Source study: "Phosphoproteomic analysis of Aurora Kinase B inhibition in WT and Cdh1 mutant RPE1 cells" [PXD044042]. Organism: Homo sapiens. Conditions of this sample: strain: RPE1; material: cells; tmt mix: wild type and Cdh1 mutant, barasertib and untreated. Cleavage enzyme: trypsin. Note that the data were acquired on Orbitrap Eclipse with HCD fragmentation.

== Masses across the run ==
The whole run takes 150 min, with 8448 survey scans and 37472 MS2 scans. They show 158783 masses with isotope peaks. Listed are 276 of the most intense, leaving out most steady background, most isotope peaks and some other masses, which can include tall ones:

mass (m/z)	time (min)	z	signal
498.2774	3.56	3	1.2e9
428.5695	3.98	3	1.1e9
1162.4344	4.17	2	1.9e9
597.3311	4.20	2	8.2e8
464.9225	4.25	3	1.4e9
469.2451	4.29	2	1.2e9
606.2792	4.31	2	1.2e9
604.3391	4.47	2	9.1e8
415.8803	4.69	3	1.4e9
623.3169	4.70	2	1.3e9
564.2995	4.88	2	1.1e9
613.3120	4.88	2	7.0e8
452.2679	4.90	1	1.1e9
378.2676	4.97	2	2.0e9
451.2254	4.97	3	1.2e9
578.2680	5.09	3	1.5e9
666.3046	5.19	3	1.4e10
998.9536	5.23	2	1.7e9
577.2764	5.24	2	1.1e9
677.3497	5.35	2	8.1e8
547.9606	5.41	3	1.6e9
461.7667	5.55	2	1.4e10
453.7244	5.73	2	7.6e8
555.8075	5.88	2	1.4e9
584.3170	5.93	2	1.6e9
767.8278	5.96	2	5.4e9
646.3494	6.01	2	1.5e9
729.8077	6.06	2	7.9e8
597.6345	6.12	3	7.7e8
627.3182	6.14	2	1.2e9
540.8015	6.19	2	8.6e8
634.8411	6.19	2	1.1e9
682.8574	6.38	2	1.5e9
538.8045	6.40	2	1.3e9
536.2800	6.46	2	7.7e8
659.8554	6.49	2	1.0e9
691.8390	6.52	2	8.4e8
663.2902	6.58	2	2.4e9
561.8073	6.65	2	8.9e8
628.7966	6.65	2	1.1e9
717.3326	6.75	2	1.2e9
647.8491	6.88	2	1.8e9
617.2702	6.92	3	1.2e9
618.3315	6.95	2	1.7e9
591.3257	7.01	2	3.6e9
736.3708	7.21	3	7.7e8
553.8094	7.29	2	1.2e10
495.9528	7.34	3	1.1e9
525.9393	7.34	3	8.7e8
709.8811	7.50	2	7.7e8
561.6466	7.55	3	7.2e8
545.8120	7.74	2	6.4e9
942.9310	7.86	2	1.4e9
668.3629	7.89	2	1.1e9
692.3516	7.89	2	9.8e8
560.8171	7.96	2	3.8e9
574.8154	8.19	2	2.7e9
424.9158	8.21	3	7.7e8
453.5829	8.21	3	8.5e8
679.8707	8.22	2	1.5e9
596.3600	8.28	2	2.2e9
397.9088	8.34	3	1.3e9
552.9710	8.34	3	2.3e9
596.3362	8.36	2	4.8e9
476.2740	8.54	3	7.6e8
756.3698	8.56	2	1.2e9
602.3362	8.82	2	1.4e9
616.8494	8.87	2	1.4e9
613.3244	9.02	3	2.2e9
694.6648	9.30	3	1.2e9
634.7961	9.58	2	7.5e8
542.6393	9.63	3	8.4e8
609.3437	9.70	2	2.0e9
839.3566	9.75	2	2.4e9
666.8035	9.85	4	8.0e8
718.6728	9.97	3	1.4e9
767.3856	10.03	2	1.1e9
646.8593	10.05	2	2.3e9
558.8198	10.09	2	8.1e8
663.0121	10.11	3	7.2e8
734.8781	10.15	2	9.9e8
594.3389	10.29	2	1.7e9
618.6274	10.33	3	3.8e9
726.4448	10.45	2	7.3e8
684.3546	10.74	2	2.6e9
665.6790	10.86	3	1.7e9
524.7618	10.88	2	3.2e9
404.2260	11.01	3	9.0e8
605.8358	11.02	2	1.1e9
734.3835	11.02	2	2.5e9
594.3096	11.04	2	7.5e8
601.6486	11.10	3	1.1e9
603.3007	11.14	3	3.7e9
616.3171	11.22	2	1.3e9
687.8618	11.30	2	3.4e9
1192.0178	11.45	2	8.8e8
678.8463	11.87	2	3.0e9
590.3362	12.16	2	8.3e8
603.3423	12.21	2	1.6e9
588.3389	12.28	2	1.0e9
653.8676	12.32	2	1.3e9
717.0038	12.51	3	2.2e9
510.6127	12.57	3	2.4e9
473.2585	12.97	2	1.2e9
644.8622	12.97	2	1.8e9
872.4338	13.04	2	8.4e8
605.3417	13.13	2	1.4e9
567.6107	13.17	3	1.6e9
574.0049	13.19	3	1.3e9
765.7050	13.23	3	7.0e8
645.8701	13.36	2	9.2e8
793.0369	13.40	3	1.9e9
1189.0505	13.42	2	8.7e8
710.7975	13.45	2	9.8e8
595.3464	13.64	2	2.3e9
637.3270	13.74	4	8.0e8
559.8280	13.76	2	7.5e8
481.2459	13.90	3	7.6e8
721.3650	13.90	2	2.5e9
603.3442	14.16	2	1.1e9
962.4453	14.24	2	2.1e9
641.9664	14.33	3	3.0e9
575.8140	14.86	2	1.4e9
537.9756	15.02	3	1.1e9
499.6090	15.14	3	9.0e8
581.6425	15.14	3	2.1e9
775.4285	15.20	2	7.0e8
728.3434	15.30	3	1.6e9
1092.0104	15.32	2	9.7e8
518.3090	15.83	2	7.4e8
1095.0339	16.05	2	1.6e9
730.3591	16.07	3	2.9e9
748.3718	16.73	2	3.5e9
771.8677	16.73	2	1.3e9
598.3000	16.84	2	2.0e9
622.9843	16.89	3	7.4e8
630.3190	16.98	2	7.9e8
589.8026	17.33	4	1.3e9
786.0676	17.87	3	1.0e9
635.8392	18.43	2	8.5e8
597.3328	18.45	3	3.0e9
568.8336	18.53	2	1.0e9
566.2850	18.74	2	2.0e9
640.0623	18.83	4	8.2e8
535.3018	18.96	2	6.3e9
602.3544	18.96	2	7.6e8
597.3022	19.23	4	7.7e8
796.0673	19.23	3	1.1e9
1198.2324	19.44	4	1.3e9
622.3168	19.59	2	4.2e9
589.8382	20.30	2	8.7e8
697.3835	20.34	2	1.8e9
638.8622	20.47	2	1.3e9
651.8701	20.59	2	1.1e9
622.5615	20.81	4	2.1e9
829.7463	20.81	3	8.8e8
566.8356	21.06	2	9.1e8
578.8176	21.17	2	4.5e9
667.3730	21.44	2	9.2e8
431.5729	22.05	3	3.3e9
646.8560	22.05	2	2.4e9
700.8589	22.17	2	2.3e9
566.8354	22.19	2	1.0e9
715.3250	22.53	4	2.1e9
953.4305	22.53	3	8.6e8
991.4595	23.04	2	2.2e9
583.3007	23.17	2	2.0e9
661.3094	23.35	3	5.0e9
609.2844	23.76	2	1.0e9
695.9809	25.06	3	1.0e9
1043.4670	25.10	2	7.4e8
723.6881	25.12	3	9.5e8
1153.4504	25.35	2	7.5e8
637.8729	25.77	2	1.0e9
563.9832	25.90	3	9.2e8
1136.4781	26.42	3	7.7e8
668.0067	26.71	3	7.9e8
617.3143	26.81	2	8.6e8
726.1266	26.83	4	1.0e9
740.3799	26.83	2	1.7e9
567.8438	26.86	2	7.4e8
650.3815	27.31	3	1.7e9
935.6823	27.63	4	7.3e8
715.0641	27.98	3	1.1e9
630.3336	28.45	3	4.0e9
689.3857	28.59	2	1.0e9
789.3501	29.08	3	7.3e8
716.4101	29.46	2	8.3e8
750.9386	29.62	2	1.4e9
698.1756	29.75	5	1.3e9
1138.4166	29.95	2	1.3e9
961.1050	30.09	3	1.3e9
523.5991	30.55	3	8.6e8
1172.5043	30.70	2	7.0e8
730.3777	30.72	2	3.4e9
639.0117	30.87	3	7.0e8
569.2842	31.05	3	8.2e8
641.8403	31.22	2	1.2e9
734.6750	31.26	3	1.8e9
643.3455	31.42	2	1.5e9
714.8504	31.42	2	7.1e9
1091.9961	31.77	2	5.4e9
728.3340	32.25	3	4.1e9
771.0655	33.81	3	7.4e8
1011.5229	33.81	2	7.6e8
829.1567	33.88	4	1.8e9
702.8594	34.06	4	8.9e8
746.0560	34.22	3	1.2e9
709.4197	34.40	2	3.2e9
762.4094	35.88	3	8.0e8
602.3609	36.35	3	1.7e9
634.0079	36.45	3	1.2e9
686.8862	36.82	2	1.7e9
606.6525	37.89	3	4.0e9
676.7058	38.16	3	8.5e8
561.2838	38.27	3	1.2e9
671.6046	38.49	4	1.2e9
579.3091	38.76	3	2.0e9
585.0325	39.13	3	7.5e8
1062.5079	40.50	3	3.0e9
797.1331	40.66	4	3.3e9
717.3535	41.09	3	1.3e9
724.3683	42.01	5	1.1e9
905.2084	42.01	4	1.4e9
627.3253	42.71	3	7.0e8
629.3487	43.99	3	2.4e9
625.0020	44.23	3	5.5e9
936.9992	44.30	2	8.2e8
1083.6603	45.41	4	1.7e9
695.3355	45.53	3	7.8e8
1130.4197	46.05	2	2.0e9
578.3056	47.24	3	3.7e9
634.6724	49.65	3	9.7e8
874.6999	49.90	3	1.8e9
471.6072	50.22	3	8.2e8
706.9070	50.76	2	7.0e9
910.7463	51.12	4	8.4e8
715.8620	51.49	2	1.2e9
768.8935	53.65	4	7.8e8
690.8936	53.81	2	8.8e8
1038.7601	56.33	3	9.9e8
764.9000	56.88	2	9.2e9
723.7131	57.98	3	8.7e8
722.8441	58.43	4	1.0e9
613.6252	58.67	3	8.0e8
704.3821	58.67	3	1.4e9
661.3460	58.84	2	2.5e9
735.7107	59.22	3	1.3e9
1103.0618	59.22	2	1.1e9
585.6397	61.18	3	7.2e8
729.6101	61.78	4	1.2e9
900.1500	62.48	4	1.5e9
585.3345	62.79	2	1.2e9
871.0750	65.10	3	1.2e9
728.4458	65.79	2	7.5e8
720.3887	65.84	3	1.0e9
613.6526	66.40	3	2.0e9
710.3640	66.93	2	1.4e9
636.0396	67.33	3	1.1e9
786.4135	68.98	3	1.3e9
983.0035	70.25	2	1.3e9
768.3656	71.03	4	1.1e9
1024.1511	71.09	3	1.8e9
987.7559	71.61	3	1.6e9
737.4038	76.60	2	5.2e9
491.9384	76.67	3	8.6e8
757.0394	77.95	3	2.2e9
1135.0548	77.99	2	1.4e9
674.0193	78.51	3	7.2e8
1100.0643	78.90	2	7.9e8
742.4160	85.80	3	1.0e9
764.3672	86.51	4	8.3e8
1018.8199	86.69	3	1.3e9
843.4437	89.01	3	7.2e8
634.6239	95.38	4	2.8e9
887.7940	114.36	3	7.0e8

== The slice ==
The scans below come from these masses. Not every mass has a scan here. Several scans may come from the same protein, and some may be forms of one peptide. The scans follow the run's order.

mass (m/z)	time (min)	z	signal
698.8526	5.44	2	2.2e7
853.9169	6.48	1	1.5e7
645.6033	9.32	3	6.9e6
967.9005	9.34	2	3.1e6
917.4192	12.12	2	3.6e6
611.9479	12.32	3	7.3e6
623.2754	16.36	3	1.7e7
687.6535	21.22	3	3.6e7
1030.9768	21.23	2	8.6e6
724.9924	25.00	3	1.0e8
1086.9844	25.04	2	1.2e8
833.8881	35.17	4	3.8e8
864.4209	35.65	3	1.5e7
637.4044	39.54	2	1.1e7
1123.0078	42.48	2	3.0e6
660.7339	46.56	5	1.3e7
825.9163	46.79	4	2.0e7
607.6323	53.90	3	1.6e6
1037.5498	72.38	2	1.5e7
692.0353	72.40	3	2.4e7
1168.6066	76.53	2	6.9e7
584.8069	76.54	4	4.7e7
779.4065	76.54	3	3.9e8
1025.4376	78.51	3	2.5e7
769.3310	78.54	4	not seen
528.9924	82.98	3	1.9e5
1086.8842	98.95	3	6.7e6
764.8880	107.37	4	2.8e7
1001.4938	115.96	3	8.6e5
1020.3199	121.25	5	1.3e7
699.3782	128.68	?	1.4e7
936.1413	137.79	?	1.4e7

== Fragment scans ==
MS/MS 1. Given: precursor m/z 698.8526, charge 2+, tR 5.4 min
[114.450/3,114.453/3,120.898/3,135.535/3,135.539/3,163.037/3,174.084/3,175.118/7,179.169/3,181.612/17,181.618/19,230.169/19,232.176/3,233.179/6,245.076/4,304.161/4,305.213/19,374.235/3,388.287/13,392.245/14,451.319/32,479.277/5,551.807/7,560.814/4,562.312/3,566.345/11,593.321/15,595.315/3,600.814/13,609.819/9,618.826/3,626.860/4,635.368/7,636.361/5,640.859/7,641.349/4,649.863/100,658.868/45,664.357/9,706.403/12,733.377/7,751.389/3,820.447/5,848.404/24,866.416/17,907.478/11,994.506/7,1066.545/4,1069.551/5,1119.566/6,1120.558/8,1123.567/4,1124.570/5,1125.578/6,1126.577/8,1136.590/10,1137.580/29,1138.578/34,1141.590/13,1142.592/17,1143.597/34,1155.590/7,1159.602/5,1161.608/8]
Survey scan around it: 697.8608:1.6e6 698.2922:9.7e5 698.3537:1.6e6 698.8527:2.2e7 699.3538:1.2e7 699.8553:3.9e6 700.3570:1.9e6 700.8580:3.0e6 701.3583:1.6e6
Interpreted peaks:
y_1	451.319
y_2	566.345
b_1	392.245
b_2	479.277
b_3	593.321
b_4	664.357
y_3-H3PO4	635.368
y_4-H3PO4	706.403
y_5-H3PO4	820.447
y_6-H3PO4	907.478
b_5-H3PO4	733.377
b_6-H3PO4	848.404
a_4	636.361
precursor-H3PO4²⁺	649.863
whole tag	305.213
Proposed peptide: (tmtpro)-SSNAS(ph)DK(tmtpro) (very high, 99%)

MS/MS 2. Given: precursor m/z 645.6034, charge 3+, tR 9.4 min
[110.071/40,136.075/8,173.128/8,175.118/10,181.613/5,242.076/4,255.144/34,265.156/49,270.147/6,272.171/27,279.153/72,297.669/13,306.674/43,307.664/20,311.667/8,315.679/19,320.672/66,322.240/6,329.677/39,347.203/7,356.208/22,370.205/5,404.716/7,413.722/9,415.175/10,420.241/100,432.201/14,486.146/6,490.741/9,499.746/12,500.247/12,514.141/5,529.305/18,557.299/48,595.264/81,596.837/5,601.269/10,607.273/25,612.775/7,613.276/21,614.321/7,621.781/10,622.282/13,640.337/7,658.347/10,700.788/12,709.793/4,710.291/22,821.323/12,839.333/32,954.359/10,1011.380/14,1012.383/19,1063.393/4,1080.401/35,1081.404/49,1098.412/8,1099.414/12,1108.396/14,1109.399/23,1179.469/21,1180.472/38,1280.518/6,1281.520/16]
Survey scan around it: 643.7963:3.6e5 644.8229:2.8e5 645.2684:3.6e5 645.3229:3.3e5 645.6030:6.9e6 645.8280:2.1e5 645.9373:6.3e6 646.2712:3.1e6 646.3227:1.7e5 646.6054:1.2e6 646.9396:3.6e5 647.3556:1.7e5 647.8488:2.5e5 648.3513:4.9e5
Interpreted peaks:
y_1	175.118
y_2	272.171
y_3	432.201
y_4	595.264
y_5	710.291
y_6	839.333
y_7	954.359
y_8	1011.380
b_1	420.241
b_2	557.299
b_2²⁺	279.153
b_3	658.347
b_3²⁺	329.677
y_2-NH3	255.144
y_3-NH3	415.175
y_6-H2O	821.323
y_9-H3PO4	1080.401
y_10-H3PO4	1179.469
y_11-H3PO4	1280.518
b_2-H2O²⁺	270.147
b_3-H2O	640.337
b_3-H2O²⁺	320.672
b_4-H2O²⁺	370.205
b_5-H3PO4²⁺	413.722
b_7-H3PO4²⁺	499.746
b_9-H3PO4²⁺	621.781
a_2	529.305
imm(H)	110.071
imm(Y)	136.075
b_7-H3PO4²⁺+i	500.247
b_9-H3PO4²⁺+i	622.282
Proposed peptide: (tmtpro)-DHTVS(ph)GDEDYC(cam)PR (high, 95%)

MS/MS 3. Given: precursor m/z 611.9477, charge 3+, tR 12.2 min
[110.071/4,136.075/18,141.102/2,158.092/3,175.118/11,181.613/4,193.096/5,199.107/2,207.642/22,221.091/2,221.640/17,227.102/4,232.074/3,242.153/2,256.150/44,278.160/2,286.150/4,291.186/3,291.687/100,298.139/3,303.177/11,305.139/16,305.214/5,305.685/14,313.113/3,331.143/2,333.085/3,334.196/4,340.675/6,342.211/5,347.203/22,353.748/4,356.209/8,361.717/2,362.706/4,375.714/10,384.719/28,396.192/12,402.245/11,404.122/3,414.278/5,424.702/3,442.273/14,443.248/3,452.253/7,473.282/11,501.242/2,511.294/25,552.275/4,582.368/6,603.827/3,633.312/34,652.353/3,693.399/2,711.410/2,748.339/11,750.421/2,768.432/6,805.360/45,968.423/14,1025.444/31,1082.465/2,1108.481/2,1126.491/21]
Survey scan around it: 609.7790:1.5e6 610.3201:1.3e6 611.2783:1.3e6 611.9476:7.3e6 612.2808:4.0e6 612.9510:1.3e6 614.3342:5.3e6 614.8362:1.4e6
Interpreted peaks:
y_1	175.118
y_3	303.177
y_4	402.245
y_5	473.282
y_6	633.312
y_7	748.339
y_8	805.360
y_9	968.423
y_10	1025.444
y_11	1126.491
b_1	442.273
b_1²⁺	221.640
b_2²⁺	305.139
y_1-NH3	158.092
y_3-NH3	286.150
y_11-H2O	1108.481
b_2-H3PO4	511.294
b_2-H3PO4²⁺	256.150
b_3-H3PO4²⁺	305.685
b_4-H3PO4	711.410
b_4-H3PO4²⁺	356.209
b_4-H2O²⁺	396.192
b_5-H3PO4	768.432
b_5-H3PO4²⁺	384.719
b_5-H2O²⁺	424.702
b_8-H3PO4²⁺	552.275
a_1	414.278
internal-GY-CO	193.096
internal-GY	221.091
internal-C(cam)A	232.074
internal-C(cam)AV	331.143
internal-GDC(cam)	333.085
internal-GDC(cam)A	404.122
imm(H)	110.071
imm(Y)	136.075
whole tag	305.214
Proposed peptide: (tmtpro)-HS(ph)VTGYGDC(cam)AVGAR (very high, 99%)

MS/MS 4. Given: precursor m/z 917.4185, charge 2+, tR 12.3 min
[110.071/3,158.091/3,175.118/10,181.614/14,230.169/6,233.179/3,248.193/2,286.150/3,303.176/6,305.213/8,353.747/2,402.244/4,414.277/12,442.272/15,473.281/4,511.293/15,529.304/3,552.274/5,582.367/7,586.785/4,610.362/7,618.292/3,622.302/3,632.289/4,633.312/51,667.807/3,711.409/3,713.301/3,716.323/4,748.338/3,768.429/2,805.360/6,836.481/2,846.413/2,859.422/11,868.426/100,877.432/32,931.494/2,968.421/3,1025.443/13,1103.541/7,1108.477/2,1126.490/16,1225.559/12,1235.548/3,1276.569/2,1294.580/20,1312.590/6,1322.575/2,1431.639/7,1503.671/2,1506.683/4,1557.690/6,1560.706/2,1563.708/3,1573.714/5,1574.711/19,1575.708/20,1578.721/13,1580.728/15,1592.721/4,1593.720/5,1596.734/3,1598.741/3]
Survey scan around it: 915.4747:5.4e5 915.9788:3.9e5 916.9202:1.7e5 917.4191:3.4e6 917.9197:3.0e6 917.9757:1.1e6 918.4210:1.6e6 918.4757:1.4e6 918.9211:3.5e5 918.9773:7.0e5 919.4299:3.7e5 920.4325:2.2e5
The same neutral mass as scan 3, at another charge and at about the same time. Shared peaks include scan 3's y_4, y_5, y_6, y_7, y_8, y_9, y_10 and y_11.
Interpreted peaks:
y_1	175.118
y_3	303.176
y_4	402.244
y_5	473.281
y_6	633.312
y_7	748.338
y_8	805.360
y_9	968.421
y_10	1025.443
y_11	1126.490
y_12	1225.559
b_1	442.272
y_1-NH3	158.091
y_3-NH3	286.150
y_11-H2O	1108.477
y_13-H3PO4	1294.580
b_2-H3PO4	511.293
b_3-H3PO4	610.362
b_4-H3PO4	711.409
b_5-H3PO4	768.429
b_6-H3PO4	931.494
b_8-H3PO4	1103.541
b_8-H3PO4²⁺	552.274
b_9-H3PO4²⁺	632.289
b_10-H3PO4²⁺	667.807
a_1	414.277
precursor-H3PO4²⁺	868.426
imm(H)	110.071
whole tag	305.213
Proposed peptide: (tmtpro)-HS(ph)VTGYGDC(cam)AVGAR (very high, 99%)

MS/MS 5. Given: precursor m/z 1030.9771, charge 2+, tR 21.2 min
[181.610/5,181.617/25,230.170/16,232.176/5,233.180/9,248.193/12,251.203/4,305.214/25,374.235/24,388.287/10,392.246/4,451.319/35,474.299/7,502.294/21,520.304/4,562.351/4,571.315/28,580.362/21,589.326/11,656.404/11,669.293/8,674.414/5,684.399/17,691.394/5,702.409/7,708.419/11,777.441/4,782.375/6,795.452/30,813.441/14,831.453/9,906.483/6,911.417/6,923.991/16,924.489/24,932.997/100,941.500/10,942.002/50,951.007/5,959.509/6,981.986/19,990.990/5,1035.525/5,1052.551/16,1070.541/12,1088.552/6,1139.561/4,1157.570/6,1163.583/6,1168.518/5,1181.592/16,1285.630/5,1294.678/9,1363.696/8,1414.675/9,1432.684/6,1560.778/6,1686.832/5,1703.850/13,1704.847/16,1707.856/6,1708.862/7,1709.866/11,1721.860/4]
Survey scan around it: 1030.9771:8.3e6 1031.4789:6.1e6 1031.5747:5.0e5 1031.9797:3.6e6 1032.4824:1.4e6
Interpreted peaks:
y_1	451.319
y_2	580.362
y_3	708.419
y_4	795.452
y_5	924.489
y_6	1052.551
y_7	1181.592
y_8	1294.678
y_2-H2O	562.351
y_3-NH3	691.394
y_4-H2O	777.441
y_5-H2O	906.483
y_6-NH3	1035.525
y_7-H2O	1163.583
y_9-H3PO4	1363.696
b_2-H3PO4	502.294
b_3-H3PO4	669.293
b_4-H3PO4	782.375
b_5-H3PO4	911.417
b_7-H3PO4	1168.518
precursor-H3PO4²⁺	981.986
whole tag	305.214
Proposed peptide: (tmtpro)-S(ph)QS(ph)IEQESQEK(tmtpro) (very high, 99%)

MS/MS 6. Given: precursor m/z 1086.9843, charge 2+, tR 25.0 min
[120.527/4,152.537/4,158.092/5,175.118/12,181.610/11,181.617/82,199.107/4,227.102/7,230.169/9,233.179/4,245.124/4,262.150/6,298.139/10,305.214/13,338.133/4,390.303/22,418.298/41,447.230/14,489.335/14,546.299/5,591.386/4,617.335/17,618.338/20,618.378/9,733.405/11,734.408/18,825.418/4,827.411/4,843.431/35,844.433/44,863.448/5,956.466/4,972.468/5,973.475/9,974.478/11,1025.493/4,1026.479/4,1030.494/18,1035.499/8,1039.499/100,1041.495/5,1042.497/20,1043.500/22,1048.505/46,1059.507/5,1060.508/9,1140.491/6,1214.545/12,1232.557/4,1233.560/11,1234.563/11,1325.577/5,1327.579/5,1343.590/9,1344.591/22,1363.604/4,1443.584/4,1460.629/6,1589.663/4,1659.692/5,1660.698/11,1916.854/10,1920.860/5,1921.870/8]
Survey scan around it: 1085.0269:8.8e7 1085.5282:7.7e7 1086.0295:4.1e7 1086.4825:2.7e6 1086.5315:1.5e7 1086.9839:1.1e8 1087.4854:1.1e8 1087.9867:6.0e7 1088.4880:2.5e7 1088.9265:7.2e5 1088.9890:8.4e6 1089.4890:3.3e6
Interpreted peaks:
y_1	175.118
y_2	262.150
y_4	447.230
y_5	546.299
y_6	617.335
y_8	843.431
y_9	972.468
b_1	418.298
b_2	489.335
b_3	618.378
b_4	733.405
y_1-NH3	158.092
y_2-NH3	245.124
y_8-H2O	825.418
y_10-H3PO4	1041.495
b_5-H2O	844.433
b_9-H3PO4	1232.557
a_1	390.303
internal-PEA	298.139
whole tag	305.214
Proposed peptide: (tmtpro)-LAEDEGDS(ph)EPEAVGQSR (very high, 99%)

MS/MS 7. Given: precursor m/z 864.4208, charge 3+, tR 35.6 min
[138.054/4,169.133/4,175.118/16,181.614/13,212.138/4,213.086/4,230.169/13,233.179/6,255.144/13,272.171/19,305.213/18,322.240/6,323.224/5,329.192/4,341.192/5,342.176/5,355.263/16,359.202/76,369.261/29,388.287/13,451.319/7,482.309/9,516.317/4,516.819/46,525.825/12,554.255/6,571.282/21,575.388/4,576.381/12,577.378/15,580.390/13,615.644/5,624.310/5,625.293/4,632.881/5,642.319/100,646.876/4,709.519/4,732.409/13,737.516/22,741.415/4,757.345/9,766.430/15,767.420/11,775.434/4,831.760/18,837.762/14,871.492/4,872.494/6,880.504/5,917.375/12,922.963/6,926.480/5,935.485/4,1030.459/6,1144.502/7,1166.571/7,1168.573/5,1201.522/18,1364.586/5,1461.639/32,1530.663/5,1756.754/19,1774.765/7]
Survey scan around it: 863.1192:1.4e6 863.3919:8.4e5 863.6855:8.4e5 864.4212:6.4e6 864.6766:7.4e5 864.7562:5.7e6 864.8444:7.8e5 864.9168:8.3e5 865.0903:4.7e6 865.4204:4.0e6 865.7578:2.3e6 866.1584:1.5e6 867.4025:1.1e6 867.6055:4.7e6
Interpreted peaks:
y_1	175.118
y_2	272.171
y_3	359.202
y_5	571.282
y_6	642.319
y_7	757.345
y_8	917.375
y_9	1030.459
y_10	1144.502
y_11	1201.522
y_12	1364.586
y_13	1461.639
b_1	737.516
b_1²⁺	369.261
b_3²⁺	482.309
y_2-NH3	255.144
y_3-H2O	341.192
y_3-NH3	342.176
y_5-NH3	554.255
y_6-H2O	624.310
y_6-NH3	625.293
y_14-H3PO4	1530.663
y_16-H3PO4	1756.754
b_4-H3PO4²⁺	516.819
b_6-H3PO4²⁺	646.876
b_8-H3PO4²⁺	732.409
b_11-H3PO4²⁺	926.480
a_1	709.519
precursor-H3PO4³⁺	831.760
internal-PD	213.086
whole tag	305.213
Proposed peptide: (tmtpro)-K(tmtpro)PES(ph)PYGNLC(cam)DAPDSPR (very high, 99%)

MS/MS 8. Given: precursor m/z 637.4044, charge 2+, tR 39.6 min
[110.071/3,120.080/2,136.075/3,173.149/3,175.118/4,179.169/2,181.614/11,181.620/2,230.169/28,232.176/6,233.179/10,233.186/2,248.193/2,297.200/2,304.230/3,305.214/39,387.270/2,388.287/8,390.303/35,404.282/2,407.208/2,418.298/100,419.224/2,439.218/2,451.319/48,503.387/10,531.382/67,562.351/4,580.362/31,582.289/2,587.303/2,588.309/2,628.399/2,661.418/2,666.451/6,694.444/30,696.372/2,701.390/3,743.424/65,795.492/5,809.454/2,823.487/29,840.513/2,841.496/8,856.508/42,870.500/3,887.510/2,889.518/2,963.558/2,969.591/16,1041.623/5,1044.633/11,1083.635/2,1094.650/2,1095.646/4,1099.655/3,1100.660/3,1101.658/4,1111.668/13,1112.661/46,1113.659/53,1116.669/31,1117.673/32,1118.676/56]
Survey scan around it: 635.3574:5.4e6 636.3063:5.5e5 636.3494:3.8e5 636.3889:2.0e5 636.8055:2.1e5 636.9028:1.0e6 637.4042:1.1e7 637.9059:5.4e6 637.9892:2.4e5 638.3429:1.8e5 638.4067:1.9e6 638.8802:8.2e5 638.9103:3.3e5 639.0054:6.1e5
Interpreted peaks: no assignments
Proposed peptide: no reliable match

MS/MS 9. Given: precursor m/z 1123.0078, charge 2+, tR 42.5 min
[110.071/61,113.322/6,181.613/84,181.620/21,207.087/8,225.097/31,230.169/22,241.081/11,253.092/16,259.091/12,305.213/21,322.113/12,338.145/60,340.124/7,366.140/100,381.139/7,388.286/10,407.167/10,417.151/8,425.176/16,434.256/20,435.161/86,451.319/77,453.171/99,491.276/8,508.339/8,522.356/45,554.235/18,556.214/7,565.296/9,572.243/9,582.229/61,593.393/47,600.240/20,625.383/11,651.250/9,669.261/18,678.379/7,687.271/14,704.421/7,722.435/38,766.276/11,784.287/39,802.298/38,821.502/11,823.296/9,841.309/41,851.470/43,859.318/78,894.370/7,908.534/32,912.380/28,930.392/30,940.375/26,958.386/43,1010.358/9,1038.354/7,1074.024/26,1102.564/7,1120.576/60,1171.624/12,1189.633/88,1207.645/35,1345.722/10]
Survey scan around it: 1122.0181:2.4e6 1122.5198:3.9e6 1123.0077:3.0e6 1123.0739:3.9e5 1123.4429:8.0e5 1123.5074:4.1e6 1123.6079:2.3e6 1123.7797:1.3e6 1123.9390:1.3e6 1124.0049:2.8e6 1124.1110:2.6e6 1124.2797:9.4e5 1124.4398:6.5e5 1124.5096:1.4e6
Interpreted peaks:
y_1	451.319
y_2	522.356
y_3	593.393
y_4	722.435
y_5	821.502
y_6	908.534
b_3	366.140
b_4	453.171
b_5	600.240
b_6	687.271
b_7	802.298
b_8	859.318
b_9	958.386
y_4-H2O	704.421
y_9-H3PO4	1189.633
y_11-H3PO4	1345.722
b_4-H2O	435.161
b_5-H2O	582.229
b_6-H2O	669.261
b_7-H2O	784.287
b_8-H2O	841.309
b_9-H2O	940.375
a_3	338.145
a_4	425.176
a_5	572.243
a_9	930.392
internal-HS-H2O	207.087
internal-HS	225.097
internal-DH	253.092
internal-DHS-H2O	322.113
internal-DHS	340.124
imm(H)	110.071
whole tag	305.213
Proposed peptide: (ac)-ADHSFSDGVPS(ph)DSVEAAK(tmtpro) (very high, 98%)

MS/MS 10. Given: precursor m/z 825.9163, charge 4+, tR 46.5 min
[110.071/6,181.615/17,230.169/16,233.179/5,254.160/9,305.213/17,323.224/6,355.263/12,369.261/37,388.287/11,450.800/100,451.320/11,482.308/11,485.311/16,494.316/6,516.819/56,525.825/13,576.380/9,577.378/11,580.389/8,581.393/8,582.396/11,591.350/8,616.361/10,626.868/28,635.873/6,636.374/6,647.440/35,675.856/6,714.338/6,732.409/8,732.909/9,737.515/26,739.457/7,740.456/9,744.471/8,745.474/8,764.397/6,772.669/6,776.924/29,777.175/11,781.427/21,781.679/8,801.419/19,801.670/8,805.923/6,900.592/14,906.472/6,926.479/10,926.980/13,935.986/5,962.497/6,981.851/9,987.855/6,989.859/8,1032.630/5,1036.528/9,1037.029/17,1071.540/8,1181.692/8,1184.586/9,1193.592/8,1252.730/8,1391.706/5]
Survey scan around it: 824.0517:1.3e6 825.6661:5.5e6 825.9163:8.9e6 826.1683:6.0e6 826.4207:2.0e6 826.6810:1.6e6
Interpreted peaks:
y_1	451.320
y_3	647.440
y_5	900.592
y_5²⁺	450.800
y_9²⁺	675.856
b_1	737.515
b_1²⁺	369.261
b_3²⁺	482.308
y_6-H3PO4²⁺	485.311
y_8-H3PO4	1181.692
y_8-H3PO4²⁺	591.350
y_9-H3PO4	1252.730
y_9-H3PO4²⁺	626.868
y_11-H3PO4²⁺	764.397
y_14-H3PO4²⁺	906.472
y_16-H3PO4²⁺	1036.528
b_4-H3PO4	1032.630
b_4-H3PO4²⁺	516.819
b_8-H3PO4²⁺	732.409
b_11-H3PO4²⁺	926.479
internal-PR	254.160
whole tag	305.213
b_8-H3PO4²⁺+i	732.909
b_11-H3PO4²⁺+i	926.980
y_16-H3PO4²⁺+i	1037.029
Proposed peptide: (tmtpro)-K(tmtpro)PES(ph)PYGNLC(cam)DAPDS(ph)PRPVK(tmtpro) at M+1 (very high, 99%)

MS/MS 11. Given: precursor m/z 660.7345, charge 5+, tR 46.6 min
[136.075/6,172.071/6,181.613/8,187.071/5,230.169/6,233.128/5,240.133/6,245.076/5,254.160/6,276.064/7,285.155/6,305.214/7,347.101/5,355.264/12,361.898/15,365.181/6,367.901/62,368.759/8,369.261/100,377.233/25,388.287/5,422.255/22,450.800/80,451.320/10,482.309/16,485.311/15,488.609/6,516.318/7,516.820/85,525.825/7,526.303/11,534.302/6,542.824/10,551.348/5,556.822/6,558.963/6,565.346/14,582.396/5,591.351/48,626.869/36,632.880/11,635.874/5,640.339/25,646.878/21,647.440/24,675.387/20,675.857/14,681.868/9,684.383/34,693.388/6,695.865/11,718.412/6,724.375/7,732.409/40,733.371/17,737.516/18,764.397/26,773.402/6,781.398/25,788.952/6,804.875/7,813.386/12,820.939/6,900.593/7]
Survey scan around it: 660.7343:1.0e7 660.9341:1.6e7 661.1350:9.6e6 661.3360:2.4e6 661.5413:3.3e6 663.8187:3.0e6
Relative to scan 7, this peptide measures about 708.40 Da heavier. The peaks in common include scan 7's b_1, b_1²⁺ and b_3²⁺.
Interpreted peaks:
y_1	451.320
y_3	647.440
y_5	900.593
y_5²⁺	450.800
y_6²⁺	534.302
y_8²⁺	640.339
y_9²⁺	675.857
y_10²⁺	733.371
y_11²⁺	813.386
b_1	737.516
b_1²⁺	369.261
b_3²⁺	482.309
b_6²⁺	695.865
b_7²⁺	724.375
b_8²⁺	781.398
y_6-H3PO4²⁺	485.311
y_7-H3PO4²⁺	542.824
y_8-H3PO4²⁺	591.351
y_9-H3PO4²⁺	626.869
y_10-H3PO4²⁺	684.383
y_11-H3PO4²⁺	764.397
y_11-NH3²⁺	804.875
y_12-H3PO4²⁺	820.939
b_4-H3PO4²⁺	516.820
b_5-H3PO4²⁺	565.346
b_6-H3PO4²⁺	646.878
b_7-H3PO4²⁺	675.387
b_8-H3PO4²⁺	732.409
b_9-H3PO4²⁺	788.952
internal-GN	172.071
internal-DA	187.071
internal-PR	254.160
internal-C(cam)D	276.064
internal-GNL	285.155
internal-C(cam)DA	347.101
imm(Y)	136.075
whole tag	305.214
Proposed peptide: (tmtpro)-K(tmtpro)PES(ph)PYGNLC(cam)DAPDS(ph)PRPVK(tmtpro) (very high, 99%)

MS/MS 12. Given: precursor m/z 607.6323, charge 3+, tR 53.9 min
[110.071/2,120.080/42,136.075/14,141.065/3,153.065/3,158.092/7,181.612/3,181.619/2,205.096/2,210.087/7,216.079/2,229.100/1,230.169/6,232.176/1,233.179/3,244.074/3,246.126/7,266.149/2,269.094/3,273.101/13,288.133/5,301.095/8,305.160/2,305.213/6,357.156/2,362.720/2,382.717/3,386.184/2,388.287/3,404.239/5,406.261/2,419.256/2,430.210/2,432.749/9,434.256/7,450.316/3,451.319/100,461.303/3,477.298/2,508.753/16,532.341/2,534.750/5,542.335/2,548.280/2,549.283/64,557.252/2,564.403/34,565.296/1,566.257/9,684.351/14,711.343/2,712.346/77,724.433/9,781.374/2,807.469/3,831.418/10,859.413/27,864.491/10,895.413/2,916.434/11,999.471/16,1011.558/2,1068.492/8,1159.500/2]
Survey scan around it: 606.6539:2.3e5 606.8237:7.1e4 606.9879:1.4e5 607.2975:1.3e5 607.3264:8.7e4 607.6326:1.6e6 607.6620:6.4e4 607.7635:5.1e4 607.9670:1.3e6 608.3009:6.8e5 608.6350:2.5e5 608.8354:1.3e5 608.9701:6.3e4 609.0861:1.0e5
Interpreted peaks:
y_1	451.319
y_2	564.403
y_3	724.433
y_3²⁺	362.720
b_1	434.256
b_2	549.283
b_3	712.346
b_4	859.413
b_5	916.434
y_4-H3PO4	807.469
y_4-H3PO4²⁺	404.239
y_5-H3PO4	864.491
y_5-H3PO4²⁺	432.749
y_6-H3PO4	1011.558
b_6-H3PO4	999.471
b_7-H3PO4	1159.500
a_1	406.261
a_3	684.351
a_4	831.418
internal-FG	205.096
imm(F)	120.080
imm(Y)	136.075
whole tag	305.213
Proposed peptide: (tmtpro)-EDYFGT(ph)C(cam)IK(tmtpro) (very high, 99%)

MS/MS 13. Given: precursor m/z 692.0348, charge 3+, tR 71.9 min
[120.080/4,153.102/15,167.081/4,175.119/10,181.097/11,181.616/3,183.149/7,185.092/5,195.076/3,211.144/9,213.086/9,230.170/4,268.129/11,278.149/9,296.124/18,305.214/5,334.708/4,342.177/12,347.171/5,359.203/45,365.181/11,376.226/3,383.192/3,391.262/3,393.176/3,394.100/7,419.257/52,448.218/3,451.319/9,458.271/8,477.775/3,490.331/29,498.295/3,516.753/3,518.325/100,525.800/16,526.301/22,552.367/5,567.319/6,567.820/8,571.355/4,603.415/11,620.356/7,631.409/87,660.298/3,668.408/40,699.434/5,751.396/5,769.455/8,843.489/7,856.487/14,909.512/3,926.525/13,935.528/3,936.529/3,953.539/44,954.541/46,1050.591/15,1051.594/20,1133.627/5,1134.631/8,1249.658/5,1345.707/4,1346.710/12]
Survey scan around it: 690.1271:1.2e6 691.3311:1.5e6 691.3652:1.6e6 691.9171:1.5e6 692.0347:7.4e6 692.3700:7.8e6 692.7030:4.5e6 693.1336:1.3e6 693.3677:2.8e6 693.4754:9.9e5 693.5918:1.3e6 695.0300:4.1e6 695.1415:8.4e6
Interpreted peaks:
y_1	175.119
y_3	359.203
y_4	458.271
y_5	571.355
y_6	668.408
y_6²⁺	334.708
y_7	769.455
y_8	856.487
y_9	953.539
y_10	1050.591
y_10²⁺	525.800
b_1	419.257
b_2	518.325
b_3	631.409
b_5	843.489
y_3-NH3	342.177
y_7-H2O²⁺	376.226
y_9-H2O	935.528
y_11-H3PO4	1133.627
y_11-H3PO4²⁺	567.319
y_13-H3PO4	1345.707
b_6-H3PO4	926.525
a_1	391.262
a_2	490.331
a_3	603.415
internal-PS-H2O	167.081
internal-IP-CO	183.149
internal-PS	185.092
internal-IP	211.144
internal-PD	213.086
internal-PPST	383.192
internal-PDT(ph)	394.100
whole tag	305.214
y_11-H3PO4²⁺+i	567.820
y_9-H2O+i	936.529
y_9+i	954.541
Proposed peptide: (tmtpro)-NVIPDT(ph)PPSTPLVPSR (very high, 99%)

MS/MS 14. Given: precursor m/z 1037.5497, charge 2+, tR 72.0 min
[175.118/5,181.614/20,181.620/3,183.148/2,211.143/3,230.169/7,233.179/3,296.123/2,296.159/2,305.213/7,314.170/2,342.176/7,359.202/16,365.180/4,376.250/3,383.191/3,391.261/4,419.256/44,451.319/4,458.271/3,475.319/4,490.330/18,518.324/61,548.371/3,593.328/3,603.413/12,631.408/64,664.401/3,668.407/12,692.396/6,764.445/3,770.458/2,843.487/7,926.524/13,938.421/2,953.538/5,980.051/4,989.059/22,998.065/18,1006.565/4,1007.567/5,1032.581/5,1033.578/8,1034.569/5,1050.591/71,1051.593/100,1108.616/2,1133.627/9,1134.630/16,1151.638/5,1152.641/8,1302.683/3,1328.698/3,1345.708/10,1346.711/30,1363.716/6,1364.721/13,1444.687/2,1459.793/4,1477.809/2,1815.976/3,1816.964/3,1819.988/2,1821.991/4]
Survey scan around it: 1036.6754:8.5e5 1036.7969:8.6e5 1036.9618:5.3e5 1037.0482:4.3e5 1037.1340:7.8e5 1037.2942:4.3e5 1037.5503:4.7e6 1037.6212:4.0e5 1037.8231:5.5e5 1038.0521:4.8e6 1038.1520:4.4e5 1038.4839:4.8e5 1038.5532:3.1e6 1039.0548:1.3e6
The same neutral mass as scan 13, at another charge and at about the same time. Shared peaks include scan 13's b_3, b_5, y_1, y_3, y_4, y_6, y_9 and y_10.
Interpreted peaks:
y_1	175.118
y_3	359.202
y_4	458.271
y_6	668.407
y_9	953.538
y_10	1050.591
b_1	419.256
b_2	518.324
b_3	631.408
b_5	843.487
y_3-NH3	342.176
y_10-H2O	1032.581
y_11-H3PO4	1133.627
y_13-H3PO4	1345.708
b_6-H3PO4	926.524
a_1	391.261
a_2	490.330
a_3	603.413
internal-IP-CO	183.148
internal-IP	211.143
internal-PPST	383.191
internal-PPSTPL	593.328
whole tag	305.213
Proposed peptide: (tmtpro)-NVIPDT(ph)PPSTPLVPSR (very high, 99%)

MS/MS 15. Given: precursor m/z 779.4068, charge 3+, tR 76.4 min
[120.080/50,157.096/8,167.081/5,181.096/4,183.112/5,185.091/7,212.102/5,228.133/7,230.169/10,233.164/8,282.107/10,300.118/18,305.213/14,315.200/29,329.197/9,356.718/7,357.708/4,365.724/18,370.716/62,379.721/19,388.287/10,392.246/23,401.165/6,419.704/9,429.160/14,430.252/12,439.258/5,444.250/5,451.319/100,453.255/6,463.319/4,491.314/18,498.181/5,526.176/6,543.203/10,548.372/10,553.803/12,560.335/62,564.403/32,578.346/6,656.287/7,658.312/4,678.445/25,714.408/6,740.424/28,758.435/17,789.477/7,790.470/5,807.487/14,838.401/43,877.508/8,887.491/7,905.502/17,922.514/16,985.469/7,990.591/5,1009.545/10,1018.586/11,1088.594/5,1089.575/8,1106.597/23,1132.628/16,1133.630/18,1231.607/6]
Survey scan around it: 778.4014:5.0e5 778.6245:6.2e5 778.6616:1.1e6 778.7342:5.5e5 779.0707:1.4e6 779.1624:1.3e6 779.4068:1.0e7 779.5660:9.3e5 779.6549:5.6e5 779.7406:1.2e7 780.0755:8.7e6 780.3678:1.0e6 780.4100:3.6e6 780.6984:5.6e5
Interpreted peaks:
y_1	451.319
y_2	564.403
y_3	678.445
y_4	807.487
y_5	922.514
y_6	1009.545
y_7	1106.597
y_7²⁺	553.803
b_1	392.246
b_2	491.314
b_3	658.312
y_4-H2O	789.477
y_7-H2O	1088.594
y_7-NH3	1089.575
b_3-H3PO4	560.335
b_5-H3PO4	758.435
b_5-H2O	838.401
b_6-H3PO4	905.502
b_6-H2O	985.469
b_7-H3PO4	1018.586
b_8-H3PO4	1132.628
a_2	463.319
internal-PS-CO	157.096
internal-PS-H2O	167.081
internal-PS	185.091
internal-NP	212.102
internal-LN	228.133
internal-PSD-H2O	282.107
internal-PSD	300.118
internal-PSDE	429.160
internal-PSDEN	543.203
internal-PSDENL	656.287
imm(F)	120.080
whole tag	305.213
b_8-H3PO4+i	1133.630
Proposed peptide: (tmtpro)-SVS(ph)PTFLNPSDENLK(tmtpro) (very high, 99%)

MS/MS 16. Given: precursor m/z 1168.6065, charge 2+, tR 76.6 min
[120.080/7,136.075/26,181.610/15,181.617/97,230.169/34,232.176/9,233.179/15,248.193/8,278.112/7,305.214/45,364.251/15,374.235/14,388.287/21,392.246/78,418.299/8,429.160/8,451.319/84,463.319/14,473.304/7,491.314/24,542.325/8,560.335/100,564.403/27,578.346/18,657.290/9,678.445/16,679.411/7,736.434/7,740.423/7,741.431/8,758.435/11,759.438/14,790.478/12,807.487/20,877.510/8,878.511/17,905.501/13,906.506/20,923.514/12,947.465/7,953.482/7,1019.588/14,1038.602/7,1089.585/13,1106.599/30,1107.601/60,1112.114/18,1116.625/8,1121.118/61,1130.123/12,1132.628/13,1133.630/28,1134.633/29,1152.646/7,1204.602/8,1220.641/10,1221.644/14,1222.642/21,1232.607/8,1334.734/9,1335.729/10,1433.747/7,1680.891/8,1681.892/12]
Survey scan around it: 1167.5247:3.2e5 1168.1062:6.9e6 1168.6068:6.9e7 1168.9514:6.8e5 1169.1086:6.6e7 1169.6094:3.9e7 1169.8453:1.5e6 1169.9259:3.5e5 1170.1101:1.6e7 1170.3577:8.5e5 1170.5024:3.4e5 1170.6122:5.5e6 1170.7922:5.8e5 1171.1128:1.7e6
Same neutral mass as scan 15, in a different charge state and at about the same time. A modification may sit on another residue here, which would move the fragments between the two sites. Shared peaks include scan 15's b_1, b_2, y_1, y_2, y_3, y_4 and y_7.
Interpreted peaks:
y_1	451.319
y_2	564.403
y_3	678.445
y_4	807.487
y_7	1106.599
y_8	1220.641
b_1	392.246
b_2	491.314
b_3	578.346
b_2-H2O	473.304
b_3-H2O	560.335
b_5-H3PO4	758.435
b_6-H3PO4	905.501
b_8-H3PO4	1132.628
a_1	364.251
a_2	463.319
internal-PSDE	429.160
imm(F)	120.080
whole tag	305.214
y_8+i	1221.644
y_8+2i	1222.642
Proposed peptide: (tmtpro)-SVSPT(ph)FLNPSDENLK(tmtpro) (moderate, 70%); or (tmtpro)-SVS(ph)PTFLNPSDENLK(tmtpro) (very low, 30%)

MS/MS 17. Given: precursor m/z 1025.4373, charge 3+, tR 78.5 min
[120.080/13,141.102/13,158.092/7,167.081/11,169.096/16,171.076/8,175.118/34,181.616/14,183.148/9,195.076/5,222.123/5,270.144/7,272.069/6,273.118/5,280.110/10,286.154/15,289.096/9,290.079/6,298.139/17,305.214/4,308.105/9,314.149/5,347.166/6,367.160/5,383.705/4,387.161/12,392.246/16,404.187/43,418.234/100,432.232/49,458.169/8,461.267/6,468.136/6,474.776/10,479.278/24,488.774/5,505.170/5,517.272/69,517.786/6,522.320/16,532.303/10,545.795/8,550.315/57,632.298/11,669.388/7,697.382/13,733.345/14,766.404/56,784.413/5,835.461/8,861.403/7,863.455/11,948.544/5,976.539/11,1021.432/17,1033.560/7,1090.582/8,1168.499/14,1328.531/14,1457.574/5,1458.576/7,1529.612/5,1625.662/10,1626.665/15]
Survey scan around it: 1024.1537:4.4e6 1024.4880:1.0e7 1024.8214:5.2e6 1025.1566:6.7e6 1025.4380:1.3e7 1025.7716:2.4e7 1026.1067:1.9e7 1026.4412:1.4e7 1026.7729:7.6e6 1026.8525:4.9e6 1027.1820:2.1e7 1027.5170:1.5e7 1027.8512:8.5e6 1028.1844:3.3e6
Interpreted peaks:
y_1	175.118
y_3	347.166
y_4	404.187
y_5	517.272
y_6	632.298
y_7	733.345
y_8	861.403
y_9	1021.432
y_10	1168.499
y_11	1328.531
y_12	1457.574
y_14	1625.662
b_1	392.246
b_2	479.278
b_3	550.315
b_4	697.382
y_1-NH3	158.092
y_2-NH3	273.118
y_4-NH3	387.161
b_2-H2O	461.267
b_3-H2O	532.303
b_5-H3PO4	766.404
b_6-H3PO4	863.455
b_7-H3PO4	976.539
b_8-H3PO4	1033.560
b_9-H3PO4	1090.582
a_3	522.320
a_4	669.388
internal-PA-CO	141.102
internal-PA	169.096
internal-TPA	270.144
internal-EC(cam)-H2O	272.069
internal-C(cam)F-CO	280.110
internal-C(cam)Q	289.096
internal-EC(cam)	290.079
internal-PAE	298.139
internal-C(cam)F	308.105
internal-PAEC(cam)	458.169
internal-C(cam)FC(cam)	468.136
internal-C(cam)QTD	505.170
imm(F)	120.080
whole tag	305.214
y_12+i	1458.576
y_14+i	1626.665
Proposed peptide: (tmtpro)-SSAFS(ph)PLGGC(cam)TPAEC(cam)FC(cam)QTDIGGDR (very high, 99%)

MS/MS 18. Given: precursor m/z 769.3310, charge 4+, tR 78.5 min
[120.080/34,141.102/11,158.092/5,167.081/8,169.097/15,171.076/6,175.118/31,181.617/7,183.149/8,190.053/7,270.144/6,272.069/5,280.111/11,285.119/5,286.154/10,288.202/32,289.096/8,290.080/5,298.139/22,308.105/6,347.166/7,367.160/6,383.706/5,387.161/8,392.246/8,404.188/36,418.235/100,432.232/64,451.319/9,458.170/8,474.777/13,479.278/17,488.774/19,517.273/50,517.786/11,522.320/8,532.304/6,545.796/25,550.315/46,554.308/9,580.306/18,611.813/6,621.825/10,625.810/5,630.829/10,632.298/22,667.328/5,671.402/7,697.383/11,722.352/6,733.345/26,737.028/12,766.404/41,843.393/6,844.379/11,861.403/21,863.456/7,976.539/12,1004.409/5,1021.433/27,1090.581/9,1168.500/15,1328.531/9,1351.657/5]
The same neutral mass as scan 17, at another charge and at about the same time. Recurring here: scan 17's y_4, y_5, y_6, y_7, y_8, y_9, y_10 and y_11.
Interpreted peaks:
y_1	175.118
y_3	347.166
y_4	404.188
y_5	517.273
y_6	632.298
y_7	733.345
y_8	861.403
y_9	1021.433
y_10	1168.500
y_11	1328.531
b_1	392.246
b_2	479.278
b_3	550.315
b_4	697.383
y_1-NH3	158.092
y_4-NH3	387.161
y_8-H2O	843.393
y_8-NH3	844.379
y_9-NH3	1004.409
b_3-H2O	532.304
b_5-H3PO4	766.404
b_6-H3PO4	863.456
b_7-H3PO4	976.539
b_9-H3PO4	1090.581
b_11-H3PO4	1351.657
a_3	522.320
internal-PA-CO	141.102
internal-PA	169.097
internal-TPA	270.144
internal-EC(cam)-H2O	272.069
internal-C(cam)F-CO	280.111
internal-C(cam)Q	289.096
internal-EC(cam)	290.080
internal-PAE	298.139
internal-C(cam)F	308.105
internal-PAEC(cam)	458.170
imm(F)	120.080
Proposed peptide: (tmtpro)-SSAFS(ph)PLGGC(cam)TPAEC(cam)FC(cam)QTDIGGDR (very high, 99%)

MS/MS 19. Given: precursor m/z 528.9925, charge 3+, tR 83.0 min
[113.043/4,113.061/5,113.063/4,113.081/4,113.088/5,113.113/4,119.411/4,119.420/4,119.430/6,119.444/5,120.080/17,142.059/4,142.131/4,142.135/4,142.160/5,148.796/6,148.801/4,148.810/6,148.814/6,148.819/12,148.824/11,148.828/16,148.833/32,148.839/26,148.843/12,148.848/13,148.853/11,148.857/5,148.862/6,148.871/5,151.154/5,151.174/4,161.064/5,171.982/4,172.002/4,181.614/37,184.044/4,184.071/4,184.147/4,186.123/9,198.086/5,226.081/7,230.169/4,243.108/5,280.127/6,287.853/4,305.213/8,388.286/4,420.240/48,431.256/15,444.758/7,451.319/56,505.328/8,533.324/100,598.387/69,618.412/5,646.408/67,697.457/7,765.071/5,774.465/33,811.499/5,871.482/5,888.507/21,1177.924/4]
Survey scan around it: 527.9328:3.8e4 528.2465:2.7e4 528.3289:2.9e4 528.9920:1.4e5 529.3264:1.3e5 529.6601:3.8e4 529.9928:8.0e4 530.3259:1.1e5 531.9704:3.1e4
Interpreted peaks:
y_1	451.319
y_2	598.387
y_3	697.457
y_4	811.499
b_1	420.240
b_2	533.324
b_3	646.408
b_4	774.465
b_5	888.507
b_5-NH3	871.482
a_2	505.328
a_3	618.412
internal-QN	243.108
imm(F)	120.080
whole tag	305.213
Proposed peptide: (tmtpro)-DILQNVFK(tmtpro) (very high, 99%)

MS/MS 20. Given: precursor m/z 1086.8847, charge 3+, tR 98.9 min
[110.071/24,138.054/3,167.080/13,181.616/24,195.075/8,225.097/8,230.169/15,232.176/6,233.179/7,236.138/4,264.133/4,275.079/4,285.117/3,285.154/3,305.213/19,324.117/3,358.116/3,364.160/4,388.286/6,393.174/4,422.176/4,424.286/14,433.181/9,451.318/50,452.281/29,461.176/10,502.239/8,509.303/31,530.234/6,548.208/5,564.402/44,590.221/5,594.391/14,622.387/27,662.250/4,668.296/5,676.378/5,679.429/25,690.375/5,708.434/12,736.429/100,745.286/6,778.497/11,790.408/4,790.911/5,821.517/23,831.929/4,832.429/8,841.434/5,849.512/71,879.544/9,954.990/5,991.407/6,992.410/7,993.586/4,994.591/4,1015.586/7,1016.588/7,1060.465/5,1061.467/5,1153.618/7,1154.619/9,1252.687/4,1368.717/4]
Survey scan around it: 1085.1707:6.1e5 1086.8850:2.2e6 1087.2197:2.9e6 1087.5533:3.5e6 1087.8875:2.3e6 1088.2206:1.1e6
Interpreted peaks:
y_1	451.318
y_2	564.402
y_3	679.429
y_4	778.497
y_5	879.544
y_6	993.586
y_7	1153.618
y_8	1252.687
b_1	452.281
b_2	509.303
b_3	622.387
b_4	736.429
b_5	849.512
b_7-H3PO4	1015.586
b_12-H3PO4²⁺	790.408
b_15-H3PO4²⁺	954.990
a_1	424.286
a_3	594.391
a_4	708.434
a_5	821.517
internal-HS	225.097
internal-C(cam)N	275.079
internal-GIN	285.154
internal-PEH	364.160
imm(H)	110.071
whole tag	305.213
b_12-H3PO4²⁺+i	790.911
y_6+i	994.591
b_7-H3PO4+i	1016.588
y_7+i	1154.619
Proposed peptide: (tmtpro)-FGINIPS(ph)PEHSNTIDVC(cam)NTVDIK(tmtpro) (moderate, 75%); or (tmtpro)-FGINIPSPEHS(ph)NTIDVC(cam)NTVDIK(tmtpro) (very low, 20%)

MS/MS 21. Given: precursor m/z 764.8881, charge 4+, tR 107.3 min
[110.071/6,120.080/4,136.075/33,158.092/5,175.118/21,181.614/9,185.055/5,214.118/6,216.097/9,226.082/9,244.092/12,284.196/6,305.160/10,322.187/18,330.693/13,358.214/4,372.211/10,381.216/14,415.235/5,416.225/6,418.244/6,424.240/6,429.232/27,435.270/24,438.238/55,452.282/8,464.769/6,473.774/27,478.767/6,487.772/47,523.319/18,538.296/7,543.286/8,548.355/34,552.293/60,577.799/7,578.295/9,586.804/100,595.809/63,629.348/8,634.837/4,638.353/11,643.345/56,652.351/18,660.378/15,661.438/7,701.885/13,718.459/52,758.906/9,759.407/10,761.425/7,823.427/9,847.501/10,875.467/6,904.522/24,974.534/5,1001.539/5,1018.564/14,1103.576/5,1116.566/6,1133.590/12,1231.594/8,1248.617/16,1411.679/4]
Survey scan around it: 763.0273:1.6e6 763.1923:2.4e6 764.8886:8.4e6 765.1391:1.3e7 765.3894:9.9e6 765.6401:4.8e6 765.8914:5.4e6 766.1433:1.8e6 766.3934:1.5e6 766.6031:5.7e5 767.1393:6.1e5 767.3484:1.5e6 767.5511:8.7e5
Interpreted peaks: no assignments
Proposed peptide: no peptide assigned

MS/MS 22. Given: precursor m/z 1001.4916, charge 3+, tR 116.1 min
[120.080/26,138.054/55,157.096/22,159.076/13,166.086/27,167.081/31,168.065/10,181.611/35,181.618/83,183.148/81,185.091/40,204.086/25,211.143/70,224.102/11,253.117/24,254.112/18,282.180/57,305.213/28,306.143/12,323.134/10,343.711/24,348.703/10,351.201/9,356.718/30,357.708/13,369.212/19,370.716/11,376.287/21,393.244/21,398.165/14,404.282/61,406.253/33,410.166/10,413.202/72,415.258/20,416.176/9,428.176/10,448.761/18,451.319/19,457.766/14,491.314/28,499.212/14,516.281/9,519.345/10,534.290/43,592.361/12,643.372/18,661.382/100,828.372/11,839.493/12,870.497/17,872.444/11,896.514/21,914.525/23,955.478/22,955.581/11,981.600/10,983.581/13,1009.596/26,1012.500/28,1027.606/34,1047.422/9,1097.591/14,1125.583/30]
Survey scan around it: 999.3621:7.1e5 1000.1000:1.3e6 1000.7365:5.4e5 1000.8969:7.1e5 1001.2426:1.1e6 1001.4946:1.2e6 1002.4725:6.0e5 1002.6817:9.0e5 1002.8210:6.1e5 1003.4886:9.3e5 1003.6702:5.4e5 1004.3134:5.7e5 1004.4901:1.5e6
Interpreted peaks:
y_1	166.086
y_2	253.117
y_5	534.290
b_1	404.282
b_2	491.314
b_3	592.361
b_6	955.478
b_7	1012.500
b_8	1125.583
y_3-H2O	306.143
y_5-H2O	516.281
b_4-H3PO4	661.382
b_7-H3PO4	914.525
b_8-H3PO4	1027.606
a_1	376.287
a_8	1097.591
internal-APL	282.180
internal-SAPL	369.212
internal-PSID	413.202
internal-PSGSS	416.176
imm(F)	120.080
whole tag	305.213
Proposed peptide: (tmtpro)-VSTS(ph)PVGLPSIDPSGSSPSSSSAPLASF (high, 90%)

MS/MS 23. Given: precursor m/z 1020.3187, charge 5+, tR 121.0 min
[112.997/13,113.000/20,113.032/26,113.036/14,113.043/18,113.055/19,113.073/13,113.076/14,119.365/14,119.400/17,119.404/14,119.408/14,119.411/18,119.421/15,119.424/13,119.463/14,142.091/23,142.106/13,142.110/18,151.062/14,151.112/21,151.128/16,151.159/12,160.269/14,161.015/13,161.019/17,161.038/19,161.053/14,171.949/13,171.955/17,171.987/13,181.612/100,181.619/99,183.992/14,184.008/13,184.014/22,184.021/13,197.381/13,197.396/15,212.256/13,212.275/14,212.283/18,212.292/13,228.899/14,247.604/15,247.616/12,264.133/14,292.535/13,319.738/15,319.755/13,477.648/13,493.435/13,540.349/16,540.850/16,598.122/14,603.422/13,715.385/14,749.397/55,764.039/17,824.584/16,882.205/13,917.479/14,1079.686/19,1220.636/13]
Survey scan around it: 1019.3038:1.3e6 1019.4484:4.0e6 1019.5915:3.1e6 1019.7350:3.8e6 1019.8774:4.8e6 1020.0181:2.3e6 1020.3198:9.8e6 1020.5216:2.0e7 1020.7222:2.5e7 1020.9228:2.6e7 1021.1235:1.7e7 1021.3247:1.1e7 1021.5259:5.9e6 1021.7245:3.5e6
Interpreted peaks: no assignments
Proposed peptide: unknown

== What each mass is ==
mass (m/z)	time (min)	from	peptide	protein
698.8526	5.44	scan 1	(tmtpro)-SSNAS(ph)DK(tmtpro)	AKAP11
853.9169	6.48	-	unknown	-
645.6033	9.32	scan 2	(tmtpro)-DHTVS(ph)GDEDYC(cam)PR	BAZ1B
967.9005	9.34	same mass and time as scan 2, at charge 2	(tmtpro)-DHTVS(ph)GDEDYC(cam)PR	BAZ1B
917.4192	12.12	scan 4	(tmtpro)-HS(ph)VTGYGDC(cam)AVGAR	AJUBA
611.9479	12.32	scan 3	(tmtpro)-HS(ph)VTGYGDC(cam)AVGAR	AJUBA
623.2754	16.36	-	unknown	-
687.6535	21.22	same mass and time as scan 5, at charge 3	(tmtpro)-S(ph)QS(ph)IEQESQEK(tmtpro)	PRPF38B
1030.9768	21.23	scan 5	(tmtpro)-S(ph)QS(ph)IEQESQEK(tmtpro)	PRPF38B
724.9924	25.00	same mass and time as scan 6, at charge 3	(tmtpro)-LAEDEGDS(ph)EPEAVGQSR	BAZ1B
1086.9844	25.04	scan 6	(tmtpro)-LAEDEGDS(ph)EPEAVGQSR	BAZ1B
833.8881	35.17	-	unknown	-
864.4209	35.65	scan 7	(tmtpro)-K(tmtpro)PES(ph)PYGNLC(cam)DAPDSPR	AKAP11
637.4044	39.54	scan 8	unknown	-
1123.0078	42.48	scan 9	(ac)-ADHSFSDGVPS(ph)DSVEAAK(tmtpro)	NAP1L4
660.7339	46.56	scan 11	(tmtpro)-K(tmtpro)PES(ph)PYGNLC(cam)DAPDS(ph)PRPVK(tmtpro)	AKAP11
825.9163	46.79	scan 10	(tmtpro)-K(tmtpro)PES(ph)PYGNLC(cam)DAPDS(ph)PRPVK(tmtpro) at M+1	AKAP11
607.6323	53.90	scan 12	(tmtpro)-EDYFGT(ph)C(cam)IK(tmtpro)	AJUBA
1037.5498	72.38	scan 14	(tmtpro)-NVIPDT(ph)PPSTPLVPSR	AKAP11
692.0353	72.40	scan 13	(tmtpro)-NVIPDT(ph)PPSTPLVPSR	AKAP11
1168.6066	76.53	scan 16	(tmtpro)-SVSPT(ph)FLNPSDENLK(tmtpro) (site uncertain)	AKAP11
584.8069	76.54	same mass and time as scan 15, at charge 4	(tmtpro)-SVS(ph)PTFLNPSDENLK(tmtpro)	AKAP11
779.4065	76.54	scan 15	(tmtpro)-SVS(ph)PTFLNPSDENLK(tmtpro)	AKAP11
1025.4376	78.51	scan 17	(tmtpro)-SSAFS(ph)PLGGC(cam)TPAEC(cam)FC(cam)QTDIGGDR	AKAP11
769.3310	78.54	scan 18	(tmtpro)-SSAFS(ph)PLGGC(cam)TPAEC(cam)FC(cam)QTDIGGDR	AKAP11
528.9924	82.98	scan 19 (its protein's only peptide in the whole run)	(tmtpro)-DILQNVFK(tmtpro)	RECQL (rests on one peptide)
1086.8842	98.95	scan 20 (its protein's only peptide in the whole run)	(tmtpro)-FGINIPS(ph)PEHSNTIDVC(cam)NTVDIK(tmtpro) (site uncertain)	MSL2 (rests on one peptide)
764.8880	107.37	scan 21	unknown	-
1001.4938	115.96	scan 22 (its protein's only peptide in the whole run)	(tmtpro)-VSTS(ph)PVGLPSIDPSGSSPSSSSAPLASF	ANKHD1 (rests on one peptide)
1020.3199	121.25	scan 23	unknown	-
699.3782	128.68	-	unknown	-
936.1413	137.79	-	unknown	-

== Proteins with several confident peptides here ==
- Scans 1, 7, 10, 11, 13, 14, 15, 16, 17 and 18: 6 peptides of A-kinase anchor protein 11 (AKAP11, Q9UKA4). These scans cover residues 284-290, 419-438, 452-476, 1095-1110 and 1240-1254 of its 1901 residues.
- Scans 2 and 6: 2 peptides of Tyrosine-protein kinase BAZ1B (BAZ1B, Q9UIG0). These scans cover residues 943-955 and 1461-1477 of its 1483 residues.
- Scans 3, 4 and 12: 2 peptides of LIM domain-containing protein ajuba (AJUBA, Q96IF1). These scans cover residues 262-275 and 332-340 of its 538 residues.